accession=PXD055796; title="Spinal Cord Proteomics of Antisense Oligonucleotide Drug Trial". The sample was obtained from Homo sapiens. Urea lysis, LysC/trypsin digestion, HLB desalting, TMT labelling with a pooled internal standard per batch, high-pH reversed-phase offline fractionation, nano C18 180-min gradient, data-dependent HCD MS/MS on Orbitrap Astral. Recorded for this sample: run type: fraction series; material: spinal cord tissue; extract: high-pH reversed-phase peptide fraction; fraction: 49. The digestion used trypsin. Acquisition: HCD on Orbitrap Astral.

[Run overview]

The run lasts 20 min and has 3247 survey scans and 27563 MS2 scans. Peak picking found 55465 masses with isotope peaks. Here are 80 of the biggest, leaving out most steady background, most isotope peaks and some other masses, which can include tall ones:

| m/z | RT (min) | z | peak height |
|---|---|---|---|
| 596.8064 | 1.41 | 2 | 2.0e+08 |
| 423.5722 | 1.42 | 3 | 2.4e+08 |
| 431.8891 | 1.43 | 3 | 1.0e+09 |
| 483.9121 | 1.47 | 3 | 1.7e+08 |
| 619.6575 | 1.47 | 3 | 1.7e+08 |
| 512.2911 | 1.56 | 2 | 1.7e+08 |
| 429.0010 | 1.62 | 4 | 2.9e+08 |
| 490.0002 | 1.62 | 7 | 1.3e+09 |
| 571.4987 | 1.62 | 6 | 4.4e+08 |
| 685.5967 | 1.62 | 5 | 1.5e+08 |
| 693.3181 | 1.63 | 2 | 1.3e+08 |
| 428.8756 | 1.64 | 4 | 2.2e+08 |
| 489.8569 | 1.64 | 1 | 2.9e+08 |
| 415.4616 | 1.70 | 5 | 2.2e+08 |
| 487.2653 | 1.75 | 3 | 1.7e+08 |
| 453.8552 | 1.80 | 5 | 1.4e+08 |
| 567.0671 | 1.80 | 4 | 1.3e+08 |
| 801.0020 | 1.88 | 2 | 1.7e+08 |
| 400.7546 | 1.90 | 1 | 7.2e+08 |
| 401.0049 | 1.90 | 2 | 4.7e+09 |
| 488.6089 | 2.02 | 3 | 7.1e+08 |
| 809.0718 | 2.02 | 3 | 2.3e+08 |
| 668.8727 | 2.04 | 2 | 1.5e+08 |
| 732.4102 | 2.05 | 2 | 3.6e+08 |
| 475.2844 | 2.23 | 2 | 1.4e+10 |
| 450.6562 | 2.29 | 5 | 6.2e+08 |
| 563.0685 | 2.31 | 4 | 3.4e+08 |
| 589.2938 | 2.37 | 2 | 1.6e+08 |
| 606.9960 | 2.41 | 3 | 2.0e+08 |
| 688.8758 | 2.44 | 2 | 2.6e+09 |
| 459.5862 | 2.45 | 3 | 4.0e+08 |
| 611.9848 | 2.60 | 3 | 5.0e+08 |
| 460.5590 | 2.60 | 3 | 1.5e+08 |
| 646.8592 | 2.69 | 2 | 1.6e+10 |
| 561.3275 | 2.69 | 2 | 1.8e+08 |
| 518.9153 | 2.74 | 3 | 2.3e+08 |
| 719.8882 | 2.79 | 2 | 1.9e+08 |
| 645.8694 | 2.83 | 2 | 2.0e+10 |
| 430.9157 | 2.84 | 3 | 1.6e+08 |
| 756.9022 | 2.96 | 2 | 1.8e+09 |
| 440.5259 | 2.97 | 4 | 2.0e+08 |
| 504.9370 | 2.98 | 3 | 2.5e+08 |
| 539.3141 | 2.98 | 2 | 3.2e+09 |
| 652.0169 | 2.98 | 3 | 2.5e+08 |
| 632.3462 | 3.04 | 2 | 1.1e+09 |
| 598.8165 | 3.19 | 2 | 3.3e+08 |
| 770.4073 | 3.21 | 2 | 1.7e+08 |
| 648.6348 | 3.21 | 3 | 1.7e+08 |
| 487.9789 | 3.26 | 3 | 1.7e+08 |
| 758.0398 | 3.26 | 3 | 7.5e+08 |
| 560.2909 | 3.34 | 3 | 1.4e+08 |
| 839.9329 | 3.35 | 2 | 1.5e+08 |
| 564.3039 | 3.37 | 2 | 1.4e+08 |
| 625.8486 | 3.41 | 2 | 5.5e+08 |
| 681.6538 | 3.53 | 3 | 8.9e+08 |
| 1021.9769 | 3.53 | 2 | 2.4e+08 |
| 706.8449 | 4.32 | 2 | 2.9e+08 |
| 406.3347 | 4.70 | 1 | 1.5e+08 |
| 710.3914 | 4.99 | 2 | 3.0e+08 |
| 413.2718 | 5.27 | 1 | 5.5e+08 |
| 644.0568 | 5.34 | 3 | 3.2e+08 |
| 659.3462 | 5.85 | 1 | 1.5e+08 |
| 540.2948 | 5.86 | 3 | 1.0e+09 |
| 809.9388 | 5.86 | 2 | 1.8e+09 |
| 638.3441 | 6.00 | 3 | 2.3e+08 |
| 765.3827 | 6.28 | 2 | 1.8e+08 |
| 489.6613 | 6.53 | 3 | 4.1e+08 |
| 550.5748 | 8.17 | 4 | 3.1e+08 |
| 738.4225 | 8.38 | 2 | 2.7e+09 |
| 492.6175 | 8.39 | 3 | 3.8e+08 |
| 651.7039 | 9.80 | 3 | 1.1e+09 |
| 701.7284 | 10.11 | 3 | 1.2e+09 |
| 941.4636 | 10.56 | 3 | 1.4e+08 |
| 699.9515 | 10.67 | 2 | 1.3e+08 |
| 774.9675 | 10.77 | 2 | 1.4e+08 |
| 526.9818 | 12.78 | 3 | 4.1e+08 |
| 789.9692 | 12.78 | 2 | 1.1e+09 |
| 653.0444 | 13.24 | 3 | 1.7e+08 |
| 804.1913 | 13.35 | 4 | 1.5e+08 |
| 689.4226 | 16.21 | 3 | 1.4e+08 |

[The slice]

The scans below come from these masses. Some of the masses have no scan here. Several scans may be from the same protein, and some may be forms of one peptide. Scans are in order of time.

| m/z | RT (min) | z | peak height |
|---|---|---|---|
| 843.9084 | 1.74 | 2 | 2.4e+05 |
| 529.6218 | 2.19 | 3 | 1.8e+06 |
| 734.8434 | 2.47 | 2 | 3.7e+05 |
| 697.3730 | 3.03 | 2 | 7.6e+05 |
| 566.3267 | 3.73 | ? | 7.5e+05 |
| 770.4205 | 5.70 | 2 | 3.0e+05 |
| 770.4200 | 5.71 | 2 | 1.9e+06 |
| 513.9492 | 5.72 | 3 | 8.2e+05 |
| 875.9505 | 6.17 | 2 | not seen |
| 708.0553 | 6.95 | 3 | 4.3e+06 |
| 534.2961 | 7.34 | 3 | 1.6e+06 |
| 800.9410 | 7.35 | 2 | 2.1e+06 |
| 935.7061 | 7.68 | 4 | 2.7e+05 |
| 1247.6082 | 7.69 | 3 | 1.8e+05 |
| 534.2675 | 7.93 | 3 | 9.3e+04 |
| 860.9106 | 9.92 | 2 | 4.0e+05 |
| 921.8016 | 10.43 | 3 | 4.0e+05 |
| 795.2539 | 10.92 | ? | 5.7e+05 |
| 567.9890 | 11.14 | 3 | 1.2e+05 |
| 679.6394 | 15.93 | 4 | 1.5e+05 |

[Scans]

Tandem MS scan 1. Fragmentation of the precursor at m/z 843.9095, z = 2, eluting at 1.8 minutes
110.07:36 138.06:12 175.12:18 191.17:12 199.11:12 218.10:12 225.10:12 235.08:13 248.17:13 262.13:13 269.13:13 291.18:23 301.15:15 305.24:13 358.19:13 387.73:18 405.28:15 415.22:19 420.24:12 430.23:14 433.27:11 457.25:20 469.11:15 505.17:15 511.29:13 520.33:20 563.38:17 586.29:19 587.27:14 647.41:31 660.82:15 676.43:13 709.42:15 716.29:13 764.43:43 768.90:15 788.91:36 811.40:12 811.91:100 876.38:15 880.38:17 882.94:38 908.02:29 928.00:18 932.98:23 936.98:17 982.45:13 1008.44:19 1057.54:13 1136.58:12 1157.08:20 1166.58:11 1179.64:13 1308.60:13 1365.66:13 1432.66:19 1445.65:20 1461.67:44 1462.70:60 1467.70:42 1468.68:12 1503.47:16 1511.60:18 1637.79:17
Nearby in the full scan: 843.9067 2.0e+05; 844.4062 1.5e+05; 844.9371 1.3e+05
Assignments: 175.12 is y_1 | 880.38 is y_7 | 433.27 is b_1 | 647.41 is b_3 | 1166.58 is b_7 | 457.25 is y_4-CH4SO | 405.28 is a_1 | 811.91 is parent-CH4SO 2+
Top candidate: (tmtpro)-QLTC(cam)TEEM(ox)AQR - good, 90%

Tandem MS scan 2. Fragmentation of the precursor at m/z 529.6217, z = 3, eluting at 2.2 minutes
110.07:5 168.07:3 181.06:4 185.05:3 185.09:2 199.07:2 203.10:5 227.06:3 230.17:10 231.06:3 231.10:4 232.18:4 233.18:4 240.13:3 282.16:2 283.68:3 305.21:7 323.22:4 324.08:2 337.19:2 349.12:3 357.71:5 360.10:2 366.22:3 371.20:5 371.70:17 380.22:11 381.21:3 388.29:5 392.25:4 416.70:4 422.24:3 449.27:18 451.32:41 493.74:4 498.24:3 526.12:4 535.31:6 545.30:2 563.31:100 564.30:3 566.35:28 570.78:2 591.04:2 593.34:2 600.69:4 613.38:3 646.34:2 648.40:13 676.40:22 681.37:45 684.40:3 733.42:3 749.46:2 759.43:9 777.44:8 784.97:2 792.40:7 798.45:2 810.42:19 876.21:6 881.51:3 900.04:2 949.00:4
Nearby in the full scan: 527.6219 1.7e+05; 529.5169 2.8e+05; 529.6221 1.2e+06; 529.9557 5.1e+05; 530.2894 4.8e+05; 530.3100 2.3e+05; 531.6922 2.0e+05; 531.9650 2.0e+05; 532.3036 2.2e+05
Assignments: 451.32 is y_1 | 566.35 is y_2 | 283.68 is y_2 2+ | 681.37 is y_3 | 810.42 is y_4 | 392.25 is b_1 | 449.27 is b_2 | 563.31 is b_3 | 676.40 is b_4 | 777.44 is b_5 | 792.40 is y_4-H2O | 545.30 is b_3-H2O | 759.43 is b_5-H2O | 535.31 is a_3 | 648.40 is a_4 | 203.10 is internal TE-CO | 231.06 is internal DD | 231.10 is internal TE | 360.10 is internal EDD | 305.21 is tag ion
Top candidate: (tmtpro)-SGNLTEDDK(tmtpro) - firm, 99%

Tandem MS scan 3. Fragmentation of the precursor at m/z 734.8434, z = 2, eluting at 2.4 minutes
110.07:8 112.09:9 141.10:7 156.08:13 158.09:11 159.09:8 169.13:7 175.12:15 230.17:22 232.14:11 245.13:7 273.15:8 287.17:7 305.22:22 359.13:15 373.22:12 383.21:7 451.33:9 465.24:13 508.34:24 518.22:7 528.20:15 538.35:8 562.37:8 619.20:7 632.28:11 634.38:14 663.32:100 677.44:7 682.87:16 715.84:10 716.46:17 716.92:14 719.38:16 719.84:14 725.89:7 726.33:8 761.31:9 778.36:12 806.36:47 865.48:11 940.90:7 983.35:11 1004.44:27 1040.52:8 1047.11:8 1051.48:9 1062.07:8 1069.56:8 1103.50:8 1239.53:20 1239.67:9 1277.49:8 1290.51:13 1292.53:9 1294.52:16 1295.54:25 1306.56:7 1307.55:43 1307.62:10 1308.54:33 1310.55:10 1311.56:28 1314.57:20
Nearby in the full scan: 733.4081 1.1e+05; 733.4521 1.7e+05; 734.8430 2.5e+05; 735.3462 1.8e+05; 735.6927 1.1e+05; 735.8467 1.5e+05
Assignments: 175.12 is y_1 | 663.32 is y_6 | 1004.44 is y_9 | 465.24 is b_1 | 806.36 is b_4 | 158.09 is y_1-NH3 | 761.31 is y_7-NH3 | 726.33 is parent-NH3 2+ | 359.13 is internal DWG | 112.09 is immonium R-NH3 | 159.09 is immonium W
Top candidate: (tmtpro)-C(cam)PEDWGASSR - good, 90%

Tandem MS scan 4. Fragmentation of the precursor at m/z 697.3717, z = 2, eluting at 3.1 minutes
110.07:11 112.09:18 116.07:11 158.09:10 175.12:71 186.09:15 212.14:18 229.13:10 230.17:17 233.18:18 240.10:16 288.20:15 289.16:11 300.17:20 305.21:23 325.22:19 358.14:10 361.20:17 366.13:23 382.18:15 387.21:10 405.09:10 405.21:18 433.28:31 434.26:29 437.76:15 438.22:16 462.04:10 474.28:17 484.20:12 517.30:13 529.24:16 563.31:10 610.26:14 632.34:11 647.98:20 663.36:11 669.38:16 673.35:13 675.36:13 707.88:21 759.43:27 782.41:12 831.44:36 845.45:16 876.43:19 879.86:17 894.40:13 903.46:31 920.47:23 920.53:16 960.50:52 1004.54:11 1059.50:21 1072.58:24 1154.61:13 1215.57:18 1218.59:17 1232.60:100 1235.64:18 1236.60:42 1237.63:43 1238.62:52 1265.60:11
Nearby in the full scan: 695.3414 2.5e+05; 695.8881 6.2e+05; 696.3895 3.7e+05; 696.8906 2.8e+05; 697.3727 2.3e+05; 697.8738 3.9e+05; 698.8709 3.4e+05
Assignments: 175.12 is y_1 | 361.20 is y_2 | 474.28 is y_3 | 831.44 is y_6 | 960.50 is y_7 | 434.26 is b_1 | 563.31 is b_2 | 920.47 is b_5 | 158.09 is y_1-NH3 | 673.35 is b_3-H2O | 663.36 is a_3 | 112.09 is immonium R-NH3 | 305.21 is tag ion
Top candidate: (tmtpro)-EEQQTIWR - firm, 98%

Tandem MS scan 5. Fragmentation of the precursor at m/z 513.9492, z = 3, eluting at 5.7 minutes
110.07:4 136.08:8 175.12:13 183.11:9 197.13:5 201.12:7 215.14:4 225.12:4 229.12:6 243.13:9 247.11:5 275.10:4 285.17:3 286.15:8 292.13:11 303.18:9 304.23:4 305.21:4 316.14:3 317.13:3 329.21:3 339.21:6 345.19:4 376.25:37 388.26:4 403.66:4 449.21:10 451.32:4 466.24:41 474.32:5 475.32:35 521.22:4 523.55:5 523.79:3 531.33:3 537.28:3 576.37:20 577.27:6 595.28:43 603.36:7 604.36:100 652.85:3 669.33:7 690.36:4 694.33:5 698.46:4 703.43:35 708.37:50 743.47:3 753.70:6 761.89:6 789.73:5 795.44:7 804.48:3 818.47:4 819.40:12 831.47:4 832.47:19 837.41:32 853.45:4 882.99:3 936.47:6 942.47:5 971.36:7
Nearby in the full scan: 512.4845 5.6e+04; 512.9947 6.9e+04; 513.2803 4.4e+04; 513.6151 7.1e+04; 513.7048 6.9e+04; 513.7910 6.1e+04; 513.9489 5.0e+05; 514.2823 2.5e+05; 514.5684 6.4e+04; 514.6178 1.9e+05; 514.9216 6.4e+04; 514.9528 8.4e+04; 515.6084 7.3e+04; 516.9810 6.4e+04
Assignments: 175.12 is y_1 | 303.18 is y_2 | 466.24 is y_3 | 595.28 is y_4 | 708.37 is y_5 | 837.41 is y_6 | 936.47 is y_7 | 376.25 is b_1 | 475.32 is b_2 | 604.36 is b_3 | 703.43 is b_4 | 832.47 is b_5 | 286.15 is y_2-NH3 | 449.21 is y_3-NH3 | 577.27 is y_4-H2O | 690.36 is y_5-H2O | 819.40 is y_6-H2O | 576.37 is a_3 | 201.12 is internal VE-CO | 215.14 is internal EL-CO | 225.12 is internal EL-H2O | 229.12 is internal VE | 243.13 is internal EL | 292.13 is internal YQ | 136.08 is immonium Y | 305.21 is tag ion
Top candidate: (tmtpro)-AVEVELEYQR - firm, 99%

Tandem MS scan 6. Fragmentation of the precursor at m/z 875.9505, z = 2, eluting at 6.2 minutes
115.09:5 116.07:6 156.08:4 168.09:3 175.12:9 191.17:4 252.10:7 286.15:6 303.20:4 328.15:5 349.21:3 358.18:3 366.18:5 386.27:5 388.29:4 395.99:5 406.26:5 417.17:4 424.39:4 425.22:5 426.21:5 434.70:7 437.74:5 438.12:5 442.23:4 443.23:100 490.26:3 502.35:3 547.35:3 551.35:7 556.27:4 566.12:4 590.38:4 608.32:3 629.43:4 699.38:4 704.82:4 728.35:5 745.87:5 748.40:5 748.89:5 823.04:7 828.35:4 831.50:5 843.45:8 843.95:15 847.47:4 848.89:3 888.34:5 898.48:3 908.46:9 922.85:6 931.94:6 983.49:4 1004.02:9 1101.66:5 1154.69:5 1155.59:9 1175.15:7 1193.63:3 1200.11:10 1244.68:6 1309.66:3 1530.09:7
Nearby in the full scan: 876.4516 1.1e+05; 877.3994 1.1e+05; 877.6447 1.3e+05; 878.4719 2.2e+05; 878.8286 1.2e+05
Assignments: 175.12 is y_1 | 443.23 is y_4 | 728.35 is y_7 | 547.35 is b_2 | 1193.63 is b_8 | 425.22 is y_4-H2O | 426.21 is y_4-NH3 | 406.26 is a_1 | 843.95 is parent-CH4SO 2+
Top candidate: (tmtpro)-ELESM(ox)IGIDPGNR - good, 90%

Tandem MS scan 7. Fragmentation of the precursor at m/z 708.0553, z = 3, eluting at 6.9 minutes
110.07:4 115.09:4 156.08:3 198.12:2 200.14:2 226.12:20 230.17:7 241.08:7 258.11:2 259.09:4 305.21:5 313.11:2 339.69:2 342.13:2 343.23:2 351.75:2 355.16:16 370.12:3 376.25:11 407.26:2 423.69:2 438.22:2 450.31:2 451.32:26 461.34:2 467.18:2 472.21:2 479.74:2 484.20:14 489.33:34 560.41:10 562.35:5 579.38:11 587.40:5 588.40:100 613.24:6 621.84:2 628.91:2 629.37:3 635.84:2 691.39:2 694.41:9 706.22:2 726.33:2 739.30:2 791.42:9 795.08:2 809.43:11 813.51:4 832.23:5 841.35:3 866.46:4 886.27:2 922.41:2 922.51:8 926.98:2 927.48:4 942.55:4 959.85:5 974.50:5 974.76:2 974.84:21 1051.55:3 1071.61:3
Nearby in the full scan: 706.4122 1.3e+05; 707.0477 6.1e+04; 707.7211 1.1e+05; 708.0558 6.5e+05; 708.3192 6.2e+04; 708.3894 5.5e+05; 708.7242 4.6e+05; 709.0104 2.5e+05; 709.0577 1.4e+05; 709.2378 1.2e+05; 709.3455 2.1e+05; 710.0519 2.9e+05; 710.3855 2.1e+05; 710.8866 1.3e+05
Assignments: 451.32 is y_1 | 579.38 is y_2 | 694.41 is y_3 | 809.43 is y_4 | 922.51 is y_5 | 1051.55 is y_6 | 376.25 is b_1 | 489.33 is b_2 | 588.40 is b_3 | 813.51 is b_5 | 942.55 is b_6 | 1071.61 is b_7 | 562.35 is y_2-NH3 | 791.42 is y_4-H2O | 461.34 is a_2 | 560.41 is a_3 | 198.12 is internal PQ-CO | 226.12 is internal PQ | 241.08 is internal EE-H2O | 258.11 is internal QE | 259.09 is internal EE | 355.16 is internal PQE | 484.20 is internal PQEE | 613.24 is internal PQEEE | 726.33 is internal PQEEEL | 305.21 is tag ion
Top candidate: (tmtpro)-ALVPQEEELDDQK(tmtpro) - firm, 99%

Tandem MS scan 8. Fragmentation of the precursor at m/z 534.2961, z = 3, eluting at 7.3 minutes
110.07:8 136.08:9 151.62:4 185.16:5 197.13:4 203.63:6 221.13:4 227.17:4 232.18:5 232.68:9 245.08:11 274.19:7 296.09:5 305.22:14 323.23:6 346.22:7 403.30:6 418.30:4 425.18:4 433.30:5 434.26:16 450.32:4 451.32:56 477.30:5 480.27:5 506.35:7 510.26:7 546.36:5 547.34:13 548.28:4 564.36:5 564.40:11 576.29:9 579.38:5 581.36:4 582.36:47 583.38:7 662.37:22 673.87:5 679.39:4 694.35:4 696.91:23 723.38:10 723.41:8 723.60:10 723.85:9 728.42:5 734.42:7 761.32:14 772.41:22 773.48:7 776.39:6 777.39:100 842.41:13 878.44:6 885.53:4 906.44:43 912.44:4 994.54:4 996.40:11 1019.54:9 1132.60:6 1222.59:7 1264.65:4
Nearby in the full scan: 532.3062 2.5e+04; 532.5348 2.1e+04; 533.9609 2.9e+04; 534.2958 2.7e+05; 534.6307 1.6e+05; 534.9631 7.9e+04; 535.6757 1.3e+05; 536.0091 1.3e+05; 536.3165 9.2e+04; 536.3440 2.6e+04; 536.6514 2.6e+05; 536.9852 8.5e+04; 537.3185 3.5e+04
Assignments: 451.32 is y_1 | 582.36 is y_2 | 434.26 is b_1 | 547.34 is b_2 | 662.37 is b_3 | 777.39 is b_4 | 906.44 is b_5 | 878.44 is a_5 | 245.08 is internal DE
Top candidate: (tmtpro)-ELDDELMK(tmtpro) - firm, 99%

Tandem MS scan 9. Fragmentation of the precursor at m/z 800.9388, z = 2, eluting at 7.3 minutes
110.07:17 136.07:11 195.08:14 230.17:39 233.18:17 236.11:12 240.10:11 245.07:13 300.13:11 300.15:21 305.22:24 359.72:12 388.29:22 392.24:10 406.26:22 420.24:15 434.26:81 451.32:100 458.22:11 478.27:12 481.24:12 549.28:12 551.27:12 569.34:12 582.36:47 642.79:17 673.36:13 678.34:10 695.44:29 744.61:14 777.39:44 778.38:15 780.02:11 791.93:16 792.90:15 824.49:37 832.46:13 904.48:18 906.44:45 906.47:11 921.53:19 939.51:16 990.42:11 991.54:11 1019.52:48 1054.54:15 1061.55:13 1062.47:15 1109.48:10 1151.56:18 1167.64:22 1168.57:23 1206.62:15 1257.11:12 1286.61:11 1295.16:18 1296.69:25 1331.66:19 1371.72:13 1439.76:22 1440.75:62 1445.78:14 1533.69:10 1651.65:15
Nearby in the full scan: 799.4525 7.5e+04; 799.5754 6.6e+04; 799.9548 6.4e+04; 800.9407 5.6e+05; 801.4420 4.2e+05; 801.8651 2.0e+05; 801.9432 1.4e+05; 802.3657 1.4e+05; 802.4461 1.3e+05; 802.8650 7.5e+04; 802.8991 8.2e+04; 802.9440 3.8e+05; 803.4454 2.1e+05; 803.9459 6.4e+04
The same neutral mass as scan 8, in a different charge state and at about the same time. Recurring here: that scan's b_1, b_4, b_5, y_1 and y_2.
Assignments: 451.32 is y_1 | 582.36 is y_2 | 695.44 is y_3 | 824.49 is y_4 | 939.51 is y_5 | 1054.54 is y_6 | 434.26 is b_1 | 777.39 is b_4 | 906.44 is b_5 | 1019.52 is b_6 | 406.26 is a_1 | 791.93 is parent-H2O 2+ | 305.22 is tag ion
Top candidate: (tmtpro)-ELDDELMK(tmtpro) - firm, 99%

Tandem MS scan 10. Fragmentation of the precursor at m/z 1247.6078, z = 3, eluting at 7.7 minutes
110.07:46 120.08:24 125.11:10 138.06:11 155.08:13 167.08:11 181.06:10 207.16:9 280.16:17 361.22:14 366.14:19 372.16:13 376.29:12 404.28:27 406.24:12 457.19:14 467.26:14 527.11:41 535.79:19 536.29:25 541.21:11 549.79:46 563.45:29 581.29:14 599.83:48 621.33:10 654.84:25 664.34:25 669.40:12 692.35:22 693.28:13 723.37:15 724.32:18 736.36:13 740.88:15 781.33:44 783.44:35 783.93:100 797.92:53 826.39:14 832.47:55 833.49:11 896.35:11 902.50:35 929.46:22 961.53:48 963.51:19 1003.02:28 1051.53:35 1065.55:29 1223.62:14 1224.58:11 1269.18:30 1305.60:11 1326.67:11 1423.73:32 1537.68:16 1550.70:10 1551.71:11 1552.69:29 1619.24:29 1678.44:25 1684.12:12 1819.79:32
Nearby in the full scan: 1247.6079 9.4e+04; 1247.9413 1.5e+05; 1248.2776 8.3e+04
Assignments: 781.33 is y_8 | 896.35 is y_9 | 1305.60 is y_13 | 1550.70 is y_16 | 404.28 is b_1 | 832.47 is b_5 | 961.53 is b_6 | 549.79 is b_7 2+ | 1326.67 is b_9 | 692.35 is b_10 2+ | 740.88 is b_11 2+ | 654.84 is b_9-H2O 2+ | 376.29 is a_1 | 457.19 is internal PTEE | 110.07 is immonium H | 1551.71 is y_16 iso1
Top candidate: (tmtpro)-VTPTEEHVEGPLPSPVTNGTSPAQLN(deam)GGSAC(cam)SSR with an M+2 precursor - good, 85%

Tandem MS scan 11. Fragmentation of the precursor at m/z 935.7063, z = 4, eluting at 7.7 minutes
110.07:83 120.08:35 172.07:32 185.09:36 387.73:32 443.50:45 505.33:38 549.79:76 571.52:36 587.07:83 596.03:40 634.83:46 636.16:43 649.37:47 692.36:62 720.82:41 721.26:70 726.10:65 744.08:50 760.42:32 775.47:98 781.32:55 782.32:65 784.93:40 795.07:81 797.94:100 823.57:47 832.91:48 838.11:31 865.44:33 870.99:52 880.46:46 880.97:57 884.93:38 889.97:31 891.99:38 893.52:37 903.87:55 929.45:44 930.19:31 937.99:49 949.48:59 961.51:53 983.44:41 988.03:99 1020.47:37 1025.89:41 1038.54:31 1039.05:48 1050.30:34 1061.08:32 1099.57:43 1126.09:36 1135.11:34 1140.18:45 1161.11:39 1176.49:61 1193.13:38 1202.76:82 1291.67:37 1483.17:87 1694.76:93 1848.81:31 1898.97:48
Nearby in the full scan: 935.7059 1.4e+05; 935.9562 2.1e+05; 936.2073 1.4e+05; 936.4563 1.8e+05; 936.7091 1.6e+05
Assignments: 781.32 is y_8 | 505.33 is b_2 | 961.51 is b_6 | 549.79 is b_7 2+ | 692.36 is b_10 2+ | 937.99 is b_15 2+ | 880.46 is b_14-H2O 2+ | 110.07 is immonium H | 782.32 is y_8 iso1
Top candidate: (tmtpro)-VTPTEEHVEGPLPSPVTNGTSPAQLN(deam)GGSAC(cam)SSR with an M+1 precursor - tentative, 40%; (tmtpro)-VTPTEEHVEGPLPSPVTN(deam)GTSPAQLNGGSAC(cam)SSR with an M+1 precursor - speculative, 15%

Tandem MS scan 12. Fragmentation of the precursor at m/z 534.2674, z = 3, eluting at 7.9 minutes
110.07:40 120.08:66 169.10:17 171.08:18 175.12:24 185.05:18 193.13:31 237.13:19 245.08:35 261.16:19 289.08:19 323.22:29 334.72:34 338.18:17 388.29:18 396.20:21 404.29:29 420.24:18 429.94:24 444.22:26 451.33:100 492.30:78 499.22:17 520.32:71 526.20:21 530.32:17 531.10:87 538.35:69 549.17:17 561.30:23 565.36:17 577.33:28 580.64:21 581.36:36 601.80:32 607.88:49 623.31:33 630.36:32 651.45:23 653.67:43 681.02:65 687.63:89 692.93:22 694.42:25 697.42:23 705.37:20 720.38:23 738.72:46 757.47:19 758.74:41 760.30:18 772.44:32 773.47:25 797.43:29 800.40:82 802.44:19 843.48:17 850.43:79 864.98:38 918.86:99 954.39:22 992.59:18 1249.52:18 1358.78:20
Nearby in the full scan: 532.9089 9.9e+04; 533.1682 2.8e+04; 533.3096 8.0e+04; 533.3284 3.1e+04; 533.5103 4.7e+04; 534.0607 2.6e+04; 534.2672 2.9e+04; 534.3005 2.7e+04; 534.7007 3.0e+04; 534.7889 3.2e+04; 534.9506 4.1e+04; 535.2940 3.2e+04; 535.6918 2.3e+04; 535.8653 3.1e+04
Assignments: 451.33 is y_1 | 538.35 is y_2 | 289.08 is b_2 | 549.17 is b_4 | 705.37 is y_10-H2O 2+
Top candidate: (ac)-MDEMATTQISK(tmtpro) - good, 90%

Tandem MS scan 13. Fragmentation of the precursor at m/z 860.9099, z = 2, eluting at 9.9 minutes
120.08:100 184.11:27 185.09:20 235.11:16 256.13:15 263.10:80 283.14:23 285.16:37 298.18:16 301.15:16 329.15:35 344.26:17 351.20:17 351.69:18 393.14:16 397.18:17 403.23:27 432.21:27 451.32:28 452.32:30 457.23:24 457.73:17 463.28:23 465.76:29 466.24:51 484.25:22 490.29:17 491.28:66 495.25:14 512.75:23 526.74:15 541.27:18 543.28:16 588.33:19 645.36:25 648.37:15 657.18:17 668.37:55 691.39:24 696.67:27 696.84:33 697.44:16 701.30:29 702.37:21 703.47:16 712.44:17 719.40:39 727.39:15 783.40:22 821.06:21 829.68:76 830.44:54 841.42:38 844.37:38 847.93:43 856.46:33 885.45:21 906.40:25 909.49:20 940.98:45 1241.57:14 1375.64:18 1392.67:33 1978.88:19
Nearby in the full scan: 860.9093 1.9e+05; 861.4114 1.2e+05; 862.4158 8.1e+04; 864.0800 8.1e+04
Assignments: 329.15 is y_2 | 491.28 is b_2 | 588.33 is b_3 | 645.36 is b_4 | 702.37 is b_5 | 830.44 is b_6 | 1392.67 is b_11 | 1375.64 is b_11-NH3 | 463.28 is a_2 | 301.15 is internal TQA | 120.08 is immonium F
Top candidate: (tmtpro)-GEPGGQTQAFDFY - firm, 99%

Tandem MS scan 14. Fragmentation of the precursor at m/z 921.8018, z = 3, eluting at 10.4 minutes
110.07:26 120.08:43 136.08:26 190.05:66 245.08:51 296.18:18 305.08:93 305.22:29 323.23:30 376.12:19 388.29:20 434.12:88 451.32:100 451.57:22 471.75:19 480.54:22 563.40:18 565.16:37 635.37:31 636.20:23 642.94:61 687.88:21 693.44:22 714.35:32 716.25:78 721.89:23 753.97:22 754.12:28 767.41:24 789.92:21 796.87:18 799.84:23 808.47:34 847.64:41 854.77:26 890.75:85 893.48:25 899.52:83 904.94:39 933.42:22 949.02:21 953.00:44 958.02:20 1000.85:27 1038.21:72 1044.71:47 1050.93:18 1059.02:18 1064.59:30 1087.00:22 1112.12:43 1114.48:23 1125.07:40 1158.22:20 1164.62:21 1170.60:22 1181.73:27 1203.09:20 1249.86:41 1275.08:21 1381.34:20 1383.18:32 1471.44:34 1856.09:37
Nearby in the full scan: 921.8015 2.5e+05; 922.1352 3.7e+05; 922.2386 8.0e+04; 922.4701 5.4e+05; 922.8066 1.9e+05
Assignments: 451.32 is y_1 | 693.44 is y_3 | 808.47 is y_4 | 899.52 is y_10 2+ | 1064.59 is y_13 2+ | 190.05 is b_1 | 305.08 is b_2 | 434.12 is b_3 | 565.16 is b_4 | 636.20 is b_5 | 376.12 is internal DEM | 305.22 is tag ion
Top candidate: (ac)-M(ox)DEMATTQISK(tmtpro)DELDELK(tmtpro) - firm, 99%

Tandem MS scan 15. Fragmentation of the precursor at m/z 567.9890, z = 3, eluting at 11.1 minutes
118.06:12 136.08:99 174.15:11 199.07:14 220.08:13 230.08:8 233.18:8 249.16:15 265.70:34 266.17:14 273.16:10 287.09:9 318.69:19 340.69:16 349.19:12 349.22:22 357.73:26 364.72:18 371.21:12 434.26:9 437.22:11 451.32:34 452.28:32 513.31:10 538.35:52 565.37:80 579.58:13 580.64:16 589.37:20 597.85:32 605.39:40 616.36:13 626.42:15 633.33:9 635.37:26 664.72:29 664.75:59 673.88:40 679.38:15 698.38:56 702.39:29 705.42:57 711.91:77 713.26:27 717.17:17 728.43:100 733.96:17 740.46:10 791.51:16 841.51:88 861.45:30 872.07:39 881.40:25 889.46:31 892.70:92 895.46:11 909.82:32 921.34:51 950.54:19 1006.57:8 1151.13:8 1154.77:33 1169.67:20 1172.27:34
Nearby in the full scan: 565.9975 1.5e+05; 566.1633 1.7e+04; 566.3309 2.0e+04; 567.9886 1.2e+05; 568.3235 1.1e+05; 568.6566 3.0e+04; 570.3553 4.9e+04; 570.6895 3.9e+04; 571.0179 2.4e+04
Assignments: 451.32 is y_1 | 538.35 is y_2 | 698.38 is y_3 | 861.45 is y_4 | 452.28 is b_1 | 565.37 is b_2 | 728.43 is b_3 | 841.51 is b_4 | 340.69 is y_3-H2O 2+ | 136.08 is immonium Y
Top candidate: (tmtpro)-FLYLYC(cam)SK(tmtpro) - firm, 99%

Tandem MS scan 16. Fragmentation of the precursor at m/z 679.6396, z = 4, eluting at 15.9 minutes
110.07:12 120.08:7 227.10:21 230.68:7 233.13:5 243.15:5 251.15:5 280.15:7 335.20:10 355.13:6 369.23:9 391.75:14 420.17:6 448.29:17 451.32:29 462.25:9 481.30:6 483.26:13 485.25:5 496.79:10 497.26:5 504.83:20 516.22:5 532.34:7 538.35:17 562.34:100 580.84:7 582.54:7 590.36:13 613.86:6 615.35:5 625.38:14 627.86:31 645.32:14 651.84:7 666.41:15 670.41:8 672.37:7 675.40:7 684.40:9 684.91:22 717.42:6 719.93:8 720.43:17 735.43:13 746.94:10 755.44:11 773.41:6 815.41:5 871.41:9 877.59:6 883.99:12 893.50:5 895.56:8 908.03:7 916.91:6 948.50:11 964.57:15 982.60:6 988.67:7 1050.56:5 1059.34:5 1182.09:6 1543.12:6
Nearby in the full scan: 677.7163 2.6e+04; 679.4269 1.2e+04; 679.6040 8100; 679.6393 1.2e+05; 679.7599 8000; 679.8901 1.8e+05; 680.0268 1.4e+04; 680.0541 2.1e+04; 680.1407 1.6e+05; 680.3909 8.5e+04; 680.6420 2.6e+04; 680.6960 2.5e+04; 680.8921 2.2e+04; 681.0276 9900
Assignments: 451.32 is y_1 | 538.35 is y_2 | 625.38 is y_3 | 483.26 is y_6 2+ | 532.34 is b_2 | 335.20 is b_3 2+ | 391.75 is b_4 2+ | 895.56 is b_5 | 448.29 is b_5 2+ | 504.83 is b_6 2+ | 562.34 is b_7 2+ | 627.86 is b_8 2+ | 684.40 is b_9 2+ | 719.93 is b_10 2+ | 755.44 is b_11 2+ | 948.50 is y_6-NH3 | 675.40 is b_9-H2O 2+ | 746.94 is b_11-NH3 2+ | 227.10 is internal PE | 251.15 is internal HL | 110.07 is immonium H
Top candidate: (tmtpro)-QVHLLLDMLAAIAGPENSSK(tmtpro) - firm, 98%

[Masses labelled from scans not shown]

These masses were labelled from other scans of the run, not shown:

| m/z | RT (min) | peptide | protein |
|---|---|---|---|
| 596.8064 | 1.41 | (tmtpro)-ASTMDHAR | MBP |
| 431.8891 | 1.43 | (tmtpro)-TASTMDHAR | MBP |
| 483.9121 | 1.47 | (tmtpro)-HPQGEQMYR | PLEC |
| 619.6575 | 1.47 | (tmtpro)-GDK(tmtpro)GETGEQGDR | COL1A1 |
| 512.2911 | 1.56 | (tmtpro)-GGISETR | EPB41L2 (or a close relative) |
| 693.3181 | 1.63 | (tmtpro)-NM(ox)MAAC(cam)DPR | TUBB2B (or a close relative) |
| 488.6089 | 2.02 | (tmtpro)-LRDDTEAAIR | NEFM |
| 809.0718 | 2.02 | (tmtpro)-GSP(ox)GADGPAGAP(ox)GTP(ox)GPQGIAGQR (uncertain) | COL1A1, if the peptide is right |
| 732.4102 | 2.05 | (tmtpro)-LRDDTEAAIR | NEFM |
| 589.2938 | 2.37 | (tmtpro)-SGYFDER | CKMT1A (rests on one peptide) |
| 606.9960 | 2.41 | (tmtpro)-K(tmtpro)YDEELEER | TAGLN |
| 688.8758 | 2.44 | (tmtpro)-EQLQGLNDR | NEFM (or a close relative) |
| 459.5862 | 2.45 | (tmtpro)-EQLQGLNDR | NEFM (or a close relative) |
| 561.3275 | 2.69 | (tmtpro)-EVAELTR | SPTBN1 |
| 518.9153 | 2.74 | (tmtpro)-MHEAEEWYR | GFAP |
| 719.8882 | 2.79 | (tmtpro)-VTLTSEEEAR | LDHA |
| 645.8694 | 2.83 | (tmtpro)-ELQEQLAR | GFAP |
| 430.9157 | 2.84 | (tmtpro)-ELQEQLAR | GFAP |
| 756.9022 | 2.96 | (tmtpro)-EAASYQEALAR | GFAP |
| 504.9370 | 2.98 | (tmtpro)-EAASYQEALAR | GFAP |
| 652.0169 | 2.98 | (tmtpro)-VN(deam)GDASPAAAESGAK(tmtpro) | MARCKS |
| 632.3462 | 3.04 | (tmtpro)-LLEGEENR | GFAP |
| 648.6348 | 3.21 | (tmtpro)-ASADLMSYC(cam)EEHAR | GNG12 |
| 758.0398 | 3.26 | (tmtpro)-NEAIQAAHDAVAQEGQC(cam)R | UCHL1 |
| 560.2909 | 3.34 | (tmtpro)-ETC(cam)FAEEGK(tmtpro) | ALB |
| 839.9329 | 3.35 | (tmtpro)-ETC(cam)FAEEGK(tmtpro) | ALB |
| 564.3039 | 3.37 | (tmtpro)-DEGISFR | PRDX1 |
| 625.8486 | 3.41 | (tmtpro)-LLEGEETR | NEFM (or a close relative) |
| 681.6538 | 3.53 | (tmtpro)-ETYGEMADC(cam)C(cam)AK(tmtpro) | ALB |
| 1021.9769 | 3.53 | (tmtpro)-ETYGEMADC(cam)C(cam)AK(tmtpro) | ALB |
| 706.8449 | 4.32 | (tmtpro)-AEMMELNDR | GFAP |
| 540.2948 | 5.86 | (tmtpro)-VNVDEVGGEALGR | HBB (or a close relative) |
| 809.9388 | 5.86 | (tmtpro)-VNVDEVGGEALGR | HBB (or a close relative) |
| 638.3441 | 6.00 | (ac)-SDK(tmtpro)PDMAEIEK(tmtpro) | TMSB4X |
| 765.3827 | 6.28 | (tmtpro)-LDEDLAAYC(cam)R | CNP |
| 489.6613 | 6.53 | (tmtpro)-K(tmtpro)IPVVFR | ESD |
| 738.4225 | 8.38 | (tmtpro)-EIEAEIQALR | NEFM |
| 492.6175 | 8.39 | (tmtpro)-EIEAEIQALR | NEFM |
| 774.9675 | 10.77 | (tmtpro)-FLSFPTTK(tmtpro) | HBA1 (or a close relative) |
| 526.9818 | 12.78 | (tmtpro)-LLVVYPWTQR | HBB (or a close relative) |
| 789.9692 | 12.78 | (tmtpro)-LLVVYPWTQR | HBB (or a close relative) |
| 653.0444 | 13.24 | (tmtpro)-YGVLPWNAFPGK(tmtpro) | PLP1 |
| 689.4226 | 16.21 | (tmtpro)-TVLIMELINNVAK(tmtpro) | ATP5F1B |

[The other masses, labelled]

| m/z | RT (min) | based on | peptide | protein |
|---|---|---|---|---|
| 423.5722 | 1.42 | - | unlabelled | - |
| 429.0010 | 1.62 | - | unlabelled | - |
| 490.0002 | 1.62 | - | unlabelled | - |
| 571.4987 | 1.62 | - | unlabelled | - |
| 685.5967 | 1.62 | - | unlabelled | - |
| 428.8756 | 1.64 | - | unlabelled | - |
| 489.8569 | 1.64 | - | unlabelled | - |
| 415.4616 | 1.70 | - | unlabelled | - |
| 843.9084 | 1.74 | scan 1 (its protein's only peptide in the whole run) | (tmtpro)-QLTC(cam)TEEM(ox)AQR | NHERF2 (rests on one peptide) |
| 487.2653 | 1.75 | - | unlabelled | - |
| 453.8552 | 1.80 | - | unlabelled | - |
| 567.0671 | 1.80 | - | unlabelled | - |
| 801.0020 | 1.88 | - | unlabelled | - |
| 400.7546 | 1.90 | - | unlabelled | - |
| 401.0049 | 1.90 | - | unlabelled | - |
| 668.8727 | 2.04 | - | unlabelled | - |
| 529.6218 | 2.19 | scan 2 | (tmtpro)-SGNLTEDDK(tmtpro) | PLS3 |
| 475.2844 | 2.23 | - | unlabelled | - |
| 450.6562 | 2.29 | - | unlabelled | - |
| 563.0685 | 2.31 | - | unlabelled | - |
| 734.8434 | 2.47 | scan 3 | (tmtpro)-C(cam)PEDWGASSR | MRC1 |
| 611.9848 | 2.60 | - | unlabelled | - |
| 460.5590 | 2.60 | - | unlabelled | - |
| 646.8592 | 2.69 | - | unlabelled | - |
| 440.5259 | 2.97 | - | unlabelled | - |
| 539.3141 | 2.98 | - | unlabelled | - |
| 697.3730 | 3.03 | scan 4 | (tmtpro)-EEQQTIWR | MRC1 |
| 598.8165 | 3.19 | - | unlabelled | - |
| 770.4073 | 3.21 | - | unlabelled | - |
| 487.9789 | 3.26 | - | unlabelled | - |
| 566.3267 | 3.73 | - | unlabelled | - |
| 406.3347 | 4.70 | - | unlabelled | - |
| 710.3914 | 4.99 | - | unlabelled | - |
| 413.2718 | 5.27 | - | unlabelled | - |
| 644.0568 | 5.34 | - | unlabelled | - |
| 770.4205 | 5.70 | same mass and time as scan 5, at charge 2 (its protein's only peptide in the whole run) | (tmtpro)-AVEVELEYQR | DAAM2 (rests on one peptide) |
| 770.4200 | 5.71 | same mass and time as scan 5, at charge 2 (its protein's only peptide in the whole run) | (tmtpro)-AVEVELEYQR | DAAM2 (rests on one peptide) |
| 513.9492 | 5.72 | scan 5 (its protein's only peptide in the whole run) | (tmtpro)-AVEVELEYQR | DAAM2 (rests on one peptide) |
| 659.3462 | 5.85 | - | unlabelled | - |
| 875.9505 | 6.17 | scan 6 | (tmtpro)-ELESM(ox)IGIDPGNR | DGLUCY |
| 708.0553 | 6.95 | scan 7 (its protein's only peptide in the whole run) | (tmtpro)-ALVPQEEELDDQK(tmtpro) | XRCC6 (rests on one peptide) |
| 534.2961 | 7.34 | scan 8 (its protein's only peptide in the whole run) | (tmtpro)-ELDDELMK(tmtpro) | CRYM (rests on one peptide) |
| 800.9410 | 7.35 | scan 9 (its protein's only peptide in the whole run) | (tmtpro)-ELDDELMK(tmtpro) | CRYM (rests on one peptide) |
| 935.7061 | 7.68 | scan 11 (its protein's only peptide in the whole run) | (tmtpro)-VTPTEEHVEGPLPSPVTNGTSPAQLN(deam)GGSAC(cam)SSR with an M+1 precursor (only a guess) | NHERF2, if the peptide is right (rests on one peptide) |
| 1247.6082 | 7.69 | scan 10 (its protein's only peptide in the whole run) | (tmtpro)-VTPTEEHVEGPLPSPVTNGTSPAQLN(deam)GGSAC(cam)SSR with an M+2 precursor | NHERF2 (rests on one peptide) |
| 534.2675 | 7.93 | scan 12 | (ac)-MDEMATTQISK(tmtpro) | PLS3 |
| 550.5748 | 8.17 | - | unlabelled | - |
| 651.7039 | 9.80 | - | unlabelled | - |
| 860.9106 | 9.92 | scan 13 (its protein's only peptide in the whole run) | (tmtpro)-GEPGGQTQAFDFY | PBLD (rests on one peptide) |
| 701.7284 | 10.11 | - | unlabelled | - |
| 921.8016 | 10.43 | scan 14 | (ac)-M(ox)DEMATTQISK(tmtpro)DELDELK(tmtpro) | PLS3 |
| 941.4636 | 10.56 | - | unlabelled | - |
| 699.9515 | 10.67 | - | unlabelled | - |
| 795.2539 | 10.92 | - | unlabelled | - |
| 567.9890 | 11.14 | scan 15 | (tmtpro)-FLYLYC(cam)SK(tmtpro) | ATG2B |
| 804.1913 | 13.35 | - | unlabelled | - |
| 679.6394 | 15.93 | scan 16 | (tmtpro)-QVHLLLDMLAAIAGPENSSK(tmtpro) | ATG2B |

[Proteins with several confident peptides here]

- Scans 1 and 10: 2 peptides of Na(+)/H(+) exchange regulatory cofactor NHE-RF2 (NHERF2, Q15599). These scans cover residues 100-110 and 241-274 of its 337 residues. Scan 11 may belong here too.
- Scans 2, 12 and 14: 3 peptides of Plastin-3 (PLS3, P13797). These scans cover residues 1-18 and 574-582 of its 630 residues.
- Scans 3 and 4: 2 peptides of Macrophage mannose receptor 1 (MRC1, P22897). These scans cover residues 646-655 and 694-701 of its 1456 residues.
- Scans 15 and 16: 2 peptides of Autophagy-related protein 2 homolog B (ATG2B, Q96BY7). These scans cover residues 326-345 and 1662-1669 of its 2078 residues.